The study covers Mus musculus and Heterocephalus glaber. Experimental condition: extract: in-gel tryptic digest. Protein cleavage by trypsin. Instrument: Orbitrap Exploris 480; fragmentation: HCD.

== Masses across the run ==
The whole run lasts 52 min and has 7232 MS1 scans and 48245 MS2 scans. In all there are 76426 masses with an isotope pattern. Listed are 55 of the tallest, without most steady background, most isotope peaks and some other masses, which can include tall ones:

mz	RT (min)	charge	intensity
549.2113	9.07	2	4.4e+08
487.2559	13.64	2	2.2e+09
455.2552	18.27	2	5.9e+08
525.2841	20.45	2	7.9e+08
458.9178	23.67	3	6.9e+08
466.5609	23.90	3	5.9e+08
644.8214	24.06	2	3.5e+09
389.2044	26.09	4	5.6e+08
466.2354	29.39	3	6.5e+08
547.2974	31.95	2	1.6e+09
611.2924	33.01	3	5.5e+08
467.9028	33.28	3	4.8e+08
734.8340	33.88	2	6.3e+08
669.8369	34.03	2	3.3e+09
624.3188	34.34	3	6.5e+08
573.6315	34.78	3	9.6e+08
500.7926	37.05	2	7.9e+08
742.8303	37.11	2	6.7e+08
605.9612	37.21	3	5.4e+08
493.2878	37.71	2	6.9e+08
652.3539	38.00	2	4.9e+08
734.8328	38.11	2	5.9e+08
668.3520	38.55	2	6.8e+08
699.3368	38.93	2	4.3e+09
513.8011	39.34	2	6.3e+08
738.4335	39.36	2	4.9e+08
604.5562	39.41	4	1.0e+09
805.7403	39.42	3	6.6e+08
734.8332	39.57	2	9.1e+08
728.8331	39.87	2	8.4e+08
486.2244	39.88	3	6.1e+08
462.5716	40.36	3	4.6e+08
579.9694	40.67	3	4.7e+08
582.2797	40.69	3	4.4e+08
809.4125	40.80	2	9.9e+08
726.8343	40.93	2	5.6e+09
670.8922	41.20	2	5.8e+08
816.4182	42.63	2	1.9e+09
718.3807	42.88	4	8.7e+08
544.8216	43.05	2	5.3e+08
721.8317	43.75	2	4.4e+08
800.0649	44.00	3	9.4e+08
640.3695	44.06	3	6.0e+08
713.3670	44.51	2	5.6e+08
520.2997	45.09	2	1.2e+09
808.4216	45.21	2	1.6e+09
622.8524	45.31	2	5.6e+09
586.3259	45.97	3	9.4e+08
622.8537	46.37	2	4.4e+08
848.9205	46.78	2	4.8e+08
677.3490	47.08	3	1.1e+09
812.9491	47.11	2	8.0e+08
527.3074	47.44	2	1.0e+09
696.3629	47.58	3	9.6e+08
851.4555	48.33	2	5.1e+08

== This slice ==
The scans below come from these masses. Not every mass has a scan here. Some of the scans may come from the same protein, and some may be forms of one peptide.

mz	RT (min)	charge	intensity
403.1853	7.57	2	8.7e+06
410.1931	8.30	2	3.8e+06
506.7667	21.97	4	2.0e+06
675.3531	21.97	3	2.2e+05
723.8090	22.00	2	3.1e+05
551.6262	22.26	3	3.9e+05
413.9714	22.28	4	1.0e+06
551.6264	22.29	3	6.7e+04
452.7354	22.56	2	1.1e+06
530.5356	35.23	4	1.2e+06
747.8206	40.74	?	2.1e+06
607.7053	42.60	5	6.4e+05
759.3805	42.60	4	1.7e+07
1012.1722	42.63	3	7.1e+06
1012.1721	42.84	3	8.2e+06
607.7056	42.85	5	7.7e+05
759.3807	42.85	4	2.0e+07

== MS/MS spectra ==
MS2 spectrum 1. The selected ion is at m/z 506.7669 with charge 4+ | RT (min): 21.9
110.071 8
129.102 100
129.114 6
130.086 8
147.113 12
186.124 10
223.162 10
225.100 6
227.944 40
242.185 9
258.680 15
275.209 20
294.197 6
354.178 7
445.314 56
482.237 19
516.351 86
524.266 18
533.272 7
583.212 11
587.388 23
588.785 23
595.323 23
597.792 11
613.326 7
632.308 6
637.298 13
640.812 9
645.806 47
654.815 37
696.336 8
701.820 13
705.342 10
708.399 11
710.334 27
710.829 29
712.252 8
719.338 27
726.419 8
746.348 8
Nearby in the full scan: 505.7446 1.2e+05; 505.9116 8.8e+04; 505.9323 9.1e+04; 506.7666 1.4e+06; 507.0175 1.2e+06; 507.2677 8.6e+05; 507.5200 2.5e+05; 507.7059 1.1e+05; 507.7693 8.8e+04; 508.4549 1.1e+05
Marked peaks: 147.113: y1 | 275.209: y2 | 445.314: y4 | 223.162: y4 2+ | 516.351: y5 | 258.680: y5 2+ | 587.388: y6 | 294.197: y6 2+ | 613.326: b6 | 726.419: b7 | 533.272: b10 2+ | 597.792: b11 2+ | 654.815: b12 2+ | 719.338: b13 2+ | 129.102: y1-H2O | 130.086: y1-NH3 | 640.812: y12-H2O 2+ | 354.178: b4-H2O | 482.237: b5-H2O | 595.323: b6-H2O | 708.399: b7-H2O | 524.266: b10-H2O 2+ | 588.785: b11-H2O 2+ | 645.806: b12-H2O 2+ | 710.334: b13-H2O 2+ | 710.829: b13-NH3 2+ | 746.348: b14-NH3 2+ | 186.124: internal-GK | 225.100: internal-SH | 242.185: internal-LK | 110.071: immonium H
Candidate: EGGKQLLSHDENEAAGLKK - 0.99

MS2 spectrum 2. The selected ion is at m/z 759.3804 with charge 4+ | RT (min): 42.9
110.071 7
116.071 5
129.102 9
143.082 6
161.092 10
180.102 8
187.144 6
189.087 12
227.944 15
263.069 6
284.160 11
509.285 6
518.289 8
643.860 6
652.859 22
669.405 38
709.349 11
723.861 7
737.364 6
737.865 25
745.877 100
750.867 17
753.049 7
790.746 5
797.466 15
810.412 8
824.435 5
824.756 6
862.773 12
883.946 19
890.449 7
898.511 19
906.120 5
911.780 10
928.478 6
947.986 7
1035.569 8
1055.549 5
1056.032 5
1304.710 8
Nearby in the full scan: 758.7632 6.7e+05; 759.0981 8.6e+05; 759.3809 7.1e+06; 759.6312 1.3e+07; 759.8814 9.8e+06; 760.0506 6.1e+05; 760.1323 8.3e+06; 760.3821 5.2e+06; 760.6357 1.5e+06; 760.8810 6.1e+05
Marked peaks: 669.405: y6 | 797.466: y7 | 898.511: y8 | 1035.569: y9 | 518.289: y9 2+ | 1304.710: y12 | 652.859: y12 2+ | 810.412: y15 2+ | 883.946: y16 2+ | 947.986: y17 2+ | 1055.549: y19 2+ | 753.049: y20 3+ | 790.746: y21 3+ | 824.435: y22 3+ | 862.773: y23 3+ | 911.780: y24 3+ | 189.087: b2 | 509.285: y9-H2O 2+ | 643.860: y12-H2O 2+ | 284.160: b3-H2O | 161.092: a2 | 263.069: internal-M[Oxidation]D | 110.071: immonium H
Candidate: STLM[Oxidation]DTLFNTKFEGEPATHTQPGVQLR - 0.99

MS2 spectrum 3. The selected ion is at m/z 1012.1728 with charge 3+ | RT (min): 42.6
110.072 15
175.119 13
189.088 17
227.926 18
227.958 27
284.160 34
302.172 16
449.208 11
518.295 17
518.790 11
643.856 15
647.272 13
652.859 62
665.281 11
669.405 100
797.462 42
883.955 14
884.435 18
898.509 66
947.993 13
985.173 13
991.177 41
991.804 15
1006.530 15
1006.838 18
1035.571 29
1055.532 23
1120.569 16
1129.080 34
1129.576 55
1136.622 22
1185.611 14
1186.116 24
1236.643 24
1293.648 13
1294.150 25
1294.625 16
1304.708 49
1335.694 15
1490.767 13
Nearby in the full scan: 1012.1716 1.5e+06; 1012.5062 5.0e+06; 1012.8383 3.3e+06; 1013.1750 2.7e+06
The same neutral mass as scan 2, in a different charge state and at about the same time. The peaks in common include scan 2's y8, y9, y9 2+, y12, y12 2+, y16 2+, y17 2+ and y19 2+.
Marked peaks: 175.119: y1 | 669.405: y6 | 797.462: y7 | 898.509: y8 | 1035.571: y9 | 518.295: y9 2+ | 1136.622: y10 | 1304.708: y12 | 652.859: y12 2+ | 1490.767: y14 | 883.955: y16 2+ | 947.993: y17 2+ | 1055.532: y19 2+ | 1129.080: y20 2+ | 1185.611: y21 2+ | 1293.648: y23 2+ | 189.088: b2 | 302.172: b3 | 449.208: b4 | 665.281: b6 | 643.856: y12-H2O 2+ | 1120.569: y20-NH3 2+ | 284.160: b3-H2O | 647.272: b6-H2O | 110.072: immonium H | 1129.576: y20 2+ iso1 | 1186.116: y21 2+ iso1 | 1294.150: y23 2+ iso1
Candidate: STLM[Oxidation]DTLFNTKFEGEPATHTQPGVQLR - 0.99

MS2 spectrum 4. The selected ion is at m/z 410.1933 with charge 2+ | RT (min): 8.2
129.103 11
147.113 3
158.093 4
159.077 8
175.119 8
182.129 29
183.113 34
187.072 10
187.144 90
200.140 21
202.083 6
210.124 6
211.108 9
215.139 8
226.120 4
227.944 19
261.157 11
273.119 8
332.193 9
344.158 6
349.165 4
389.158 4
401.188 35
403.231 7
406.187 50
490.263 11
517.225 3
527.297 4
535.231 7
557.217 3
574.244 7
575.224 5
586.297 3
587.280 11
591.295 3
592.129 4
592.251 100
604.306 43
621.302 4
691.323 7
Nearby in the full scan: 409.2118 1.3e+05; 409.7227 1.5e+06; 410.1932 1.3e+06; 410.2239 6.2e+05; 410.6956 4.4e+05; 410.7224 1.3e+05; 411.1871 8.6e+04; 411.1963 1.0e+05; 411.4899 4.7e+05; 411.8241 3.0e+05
Marked peaks: 175.119: y1 | 349.165: y2 | 406.187: y3 | 535.231: y4 | 592.251: y5 | 691.323: y6 | 158.093: y1-NH3 | 389.158: y3-NH3 | 517.225: y4-H2O | 574.244: y5-H2O | 575.224: y5-NH3 | 210.124: b2-H2O | 211.108: b2-NH3 | 200.140: a2 | 401.188: precursor-H2O 2+ | 159.077: internal-GE-CO | 187.072: internal-GE
Candidate: QVGEGC[Propionamide]R - 0.90

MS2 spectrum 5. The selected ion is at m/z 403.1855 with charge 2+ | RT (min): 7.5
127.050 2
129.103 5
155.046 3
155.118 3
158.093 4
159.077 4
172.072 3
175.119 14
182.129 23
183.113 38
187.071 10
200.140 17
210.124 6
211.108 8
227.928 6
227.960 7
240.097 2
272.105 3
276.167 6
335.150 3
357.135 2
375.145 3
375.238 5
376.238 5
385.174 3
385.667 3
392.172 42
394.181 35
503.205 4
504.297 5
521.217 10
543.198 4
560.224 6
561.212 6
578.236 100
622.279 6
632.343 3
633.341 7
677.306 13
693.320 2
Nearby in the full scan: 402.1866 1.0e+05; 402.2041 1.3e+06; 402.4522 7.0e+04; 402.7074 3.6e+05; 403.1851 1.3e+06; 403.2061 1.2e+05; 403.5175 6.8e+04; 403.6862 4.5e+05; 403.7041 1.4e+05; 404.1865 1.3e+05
Compared with scan 4, this peptide measures about 14.02 Da lighter. The peaks in common include that scan's y1. Shifted by that mass: scan 4's y2 to 335.150, y3 to 392.172, y4 to 521.217, y5 to 578.236, y6 to 677.306.
Marked peaks: 175.119: y1 | 335.150: y2 | 392.172: y3 | 521.217: y4 | 578.236: y5 | 677.306: y6 | 158.093: y1-NH3 | 375.145: y3-NH3 | 503.205: y4-H2O | 560.224: y5-H2O | 561.212: y5-NH3 | 210.124: b2-H2O | 211.108: b2-NH3 | 200.140: a2 | 394.181: precursor-H2O 2+ | 159.077: internal-GE-CO | 187.071: internal-GE
Candidate: QVGEGC[Carbamidomethyl]R - 0.99

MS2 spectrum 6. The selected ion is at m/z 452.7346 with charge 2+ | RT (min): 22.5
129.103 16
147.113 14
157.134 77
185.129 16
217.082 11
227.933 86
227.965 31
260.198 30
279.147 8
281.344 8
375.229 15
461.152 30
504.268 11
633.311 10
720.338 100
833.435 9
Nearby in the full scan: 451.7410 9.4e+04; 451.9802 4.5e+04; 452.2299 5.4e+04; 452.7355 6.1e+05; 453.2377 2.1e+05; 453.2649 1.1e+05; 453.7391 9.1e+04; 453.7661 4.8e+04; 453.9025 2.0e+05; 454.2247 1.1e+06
Marked peaks: 147.113: y1 | 260.198: y2 | 375.229: y3 | 504.268: y4 | 633.311: y5 | 720.338: y6 | 833.435: y7 | 185.129: b2 | 129.103: y1-H2O | 157.134: a2 | 217.082: internal-SE | 461.152: internal-SEED
Candidate: ALSEEDLK - 0.99

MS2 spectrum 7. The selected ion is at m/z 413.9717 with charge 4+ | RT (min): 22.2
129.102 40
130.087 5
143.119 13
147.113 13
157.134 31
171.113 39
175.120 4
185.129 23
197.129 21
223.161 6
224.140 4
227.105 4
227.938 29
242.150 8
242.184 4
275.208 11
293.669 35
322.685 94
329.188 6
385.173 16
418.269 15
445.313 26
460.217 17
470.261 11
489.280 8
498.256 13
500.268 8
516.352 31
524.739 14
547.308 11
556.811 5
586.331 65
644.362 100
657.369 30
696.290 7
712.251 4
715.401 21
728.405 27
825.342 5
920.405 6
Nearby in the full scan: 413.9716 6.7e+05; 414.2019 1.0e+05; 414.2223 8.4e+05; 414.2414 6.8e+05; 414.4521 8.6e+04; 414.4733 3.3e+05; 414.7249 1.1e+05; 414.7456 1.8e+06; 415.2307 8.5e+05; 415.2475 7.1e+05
Compared with scan 1, this peptide measures about 371.18 Da lighter. The peaks in common include scan 1's y1, y2, y4, y4 2+ and y5. Moved by the same mass: scan 1's b6 to 242.150 (b2 here).
Marked peaks: 147.113: y1 | 275.208: y2 | 445.313: y4 | 223.161: y4 2+ | 516.352: y5 | 242.150: b2 | 129.102: y1-H2O | 130.087: y1-NH3 | 224.140: b2-H2O | 920.405: b8-NH3 | 460.217: b8-H2O 2+ | 524.739: b9-H2O 2+
Candidate: QLLSHDENEAAGLKK - 0.90

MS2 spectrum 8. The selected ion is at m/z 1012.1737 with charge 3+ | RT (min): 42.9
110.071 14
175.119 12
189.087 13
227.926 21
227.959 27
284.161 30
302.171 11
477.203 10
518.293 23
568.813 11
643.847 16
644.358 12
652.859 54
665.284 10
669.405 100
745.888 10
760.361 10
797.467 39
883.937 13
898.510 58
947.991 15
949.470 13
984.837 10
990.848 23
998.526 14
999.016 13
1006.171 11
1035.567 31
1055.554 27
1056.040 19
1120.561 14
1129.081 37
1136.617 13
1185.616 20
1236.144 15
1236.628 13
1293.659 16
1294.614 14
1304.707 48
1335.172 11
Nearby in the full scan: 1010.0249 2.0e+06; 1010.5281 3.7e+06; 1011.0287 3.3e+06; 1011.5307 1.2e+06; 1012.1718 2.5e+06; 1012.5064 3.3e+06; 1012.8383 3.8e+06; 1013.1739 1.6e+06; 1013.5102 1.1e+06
Same precursor as scan 3 and at about the same time. The peaks in common include that scan's y12, y12 2+, y16 2+, y17 2+, y19 2+, y20 2+, y21 2+ and y23 2+.
Marked peaks: 175.119: y1 | 669.405: y6 | 797.467: y7 | 898.510: y8 | 1035.567: y9 | 518.293: y9 2+ | 1136.617: y10 | 568.813: y10 2+ | 1304.707: y12 | 652.859: y12 2+ | 745.888: y14 2+ | 883.937: y16 2+ | 947.991: y17 2+ | 998.526: y18 2+ | 1055.554: y19 2+ | 1129.081: y20 2+ | 1185.616: y21 2+ | 1236.144: y22 2+ | 1293.659: y23 2+ | 189.087: b2 | 302.171: b3 | 665.284: b6 | 643.847: y12-H2O 2+ | 1120.561: y20-NH3 2+ | 284.161: b3-H2O | 760.361: b7-H2O | 1006.171: precursor-H2O 3+ | 477.203: internal-TLM[Oxidation]D | 110.071: immonium H
Candidate: STLM[Oxidation]DTLFNTKFEGEPATHTQPGVQLR - 0.99

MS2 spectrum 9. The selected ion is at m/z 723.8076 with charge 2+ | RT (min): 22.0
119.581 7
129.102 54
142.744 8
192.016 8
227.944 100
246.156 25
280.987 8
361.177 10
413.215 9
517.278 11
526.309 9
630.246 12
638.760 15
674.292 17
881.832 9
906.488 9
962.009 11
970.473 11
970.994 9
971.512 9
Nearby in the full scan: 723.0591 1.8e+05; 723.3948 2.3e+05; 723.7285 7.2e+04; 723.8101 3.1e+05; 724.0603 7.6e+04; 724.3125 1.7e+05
Marked peaks: nothing assigned
Candidate: no confident match

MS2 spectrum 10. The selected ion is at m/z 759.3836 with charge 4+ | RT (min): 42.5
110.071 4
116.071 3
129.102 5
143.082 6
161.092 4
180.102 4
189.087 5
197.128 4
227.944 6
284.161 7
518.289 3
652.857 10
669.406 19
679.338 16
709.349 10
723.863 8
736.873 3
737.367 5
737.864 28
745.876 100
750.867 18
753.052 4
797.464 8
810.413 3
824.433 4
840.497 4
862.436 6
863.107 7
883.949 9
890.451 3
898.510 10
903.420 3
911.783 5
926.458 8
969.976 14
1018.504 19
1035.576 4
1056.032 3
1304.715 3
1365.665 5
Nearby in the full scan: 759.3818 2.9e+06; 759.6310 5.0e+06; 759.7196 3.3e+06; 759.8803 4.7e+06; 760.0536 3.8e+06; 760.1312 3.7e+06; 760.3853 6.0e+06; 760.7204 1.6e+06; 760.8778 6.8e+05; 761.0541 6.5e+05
The same neutral mass as scan 8, at another charge and at about the same time. Shared peaks include that scan's y6, y7, y8, y9, y9 2+, y12, y12 2+ and y16 2+.
Marked peaks: 669.406: y6 | 797.464: y7 | 898.510: y8 | 1035.576: y9 | 518.289: y9 2+ | 1304.715: y12 | 652.857: y12 2+ | 810.413: y15 2+ | 883.949: y16 2+ | 753.052: y20 3+ | 824.433: y22 3+ | 911.783: y24 3+ | 189.087: b2 | 284.161: b3-H2O | 161.092: a2 | 110.071: immonium H
Candidate: STLM[Oxidation]DTLFNTKFEGEPATHTQPGVQLR - 0.90

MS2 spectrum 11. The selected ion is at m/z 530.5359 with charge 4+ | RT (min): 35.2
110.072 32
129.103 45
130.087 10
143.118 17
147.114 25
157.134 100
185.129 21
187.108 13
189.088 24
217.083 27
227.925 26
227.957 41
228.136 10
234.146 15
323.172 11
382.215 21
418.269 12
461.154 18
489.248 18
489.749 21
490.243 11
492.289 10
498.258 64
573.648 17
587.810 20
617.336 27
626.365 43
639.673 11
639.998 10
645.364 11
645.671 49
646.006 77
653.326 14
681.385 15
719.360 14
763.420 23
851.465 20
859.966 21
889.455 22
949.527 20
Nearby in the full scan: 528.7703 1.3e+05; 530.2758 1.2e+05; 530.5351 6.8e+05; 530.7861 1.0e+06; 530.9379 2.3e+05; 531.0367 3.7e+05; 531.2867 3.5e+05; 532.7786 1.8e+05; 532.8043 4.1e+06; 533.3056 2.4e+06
Marked peaks: 147.114: y1 | 234.146: y2 | 418.269: y4 | 626.365: y6 | 763.420: y7 | 382.215: y7 2+ | 949.527: y9 | 617.336: y12 2+ | 681.385: y13 2+ | 492.289: y14 3+ | 859.966: y16 2+ | 573.648: y16 3+ | 645.671: y18 3+ | 185.129: b2 | 129.103: y1-H2O | 130.087: y1-NH3 | 157.134: a2 | 187.108: internal-VS | 189.088: internal-SE-CO | 217.083: internal-SE | 461.154: internal-SEED | 110.072: immonium H | 646.006: y18 3+ iso1
Candidate: ALSEEDLKNAVSVHHALASK - 0.99

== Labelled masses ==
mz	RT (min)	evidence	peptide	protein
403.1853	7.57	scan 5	QVGEGC[Carbamidomethyl]R	Sept6
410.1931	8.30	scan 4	QVGEGC[Propionamide]R	Sept6
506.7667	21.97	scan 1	EGGKQLLSHDENEAAGLKK	Psd3
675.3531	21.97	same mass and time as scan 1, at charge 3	EGGKQLLSHDENEAAGLKK	Psd3
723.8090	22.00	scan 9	not assigned	-
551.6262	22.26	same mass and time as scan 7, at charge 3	QLLSHDENEAAGLKK	Psd3
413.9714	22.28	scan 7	QLLSHDENEAAGLKK	Psd3
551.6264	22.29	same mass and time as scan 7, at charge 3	QLLSHDENEAAGLKK	Psd3
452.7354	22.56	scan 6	ALSEEDLK	Psd3
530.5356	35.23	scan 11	ALSEEDLKNAVSVHHALASK	Psd3
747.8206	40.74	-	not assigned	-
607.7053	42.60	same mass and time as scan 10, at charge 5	STLM[Oxidation]DTLFNTKFEGEPATHTQPGVQLR	Sept6
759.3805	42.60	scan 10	STLM[Oxidation]DTLFNTKFEGEPATHTQPGVQLR	Sept6
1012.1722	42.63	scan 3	STLM[Oxidation]DTLFNTKFEGEPATHTQPGVQLR	Sept6
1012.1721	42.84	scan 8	STLM[Oxidation]DTLFNTKFEGEPATHTQPGVQLR	Sept6
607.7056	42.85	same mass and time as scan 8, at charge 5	STLM[Oxidation]DTLFNTKFEGEPATHTQPGVQLR	Sept6
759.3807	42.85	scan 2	STLM[Oxidation]DTLFNTKFEGEPATHTQPGVQLR	Sept6

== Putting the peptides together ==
- Scans 1, 6, 7 and 11: 4 peptides of PH and SEC7 domain-containing protein 3 isoform X9 (Psd3, A0AAX6PCN3, Heterocephalus glaber). These scans cover residues 164-183 and 318-336 of its 376 residues.
- Scans 2, 3, 4, 5, 8 and 10: 2 peptides of Septin (Sept6, A0AAX6QDF8, Heterocephalus glaber). These scans cover residues 9-15 and 56-82 of its 434 residues.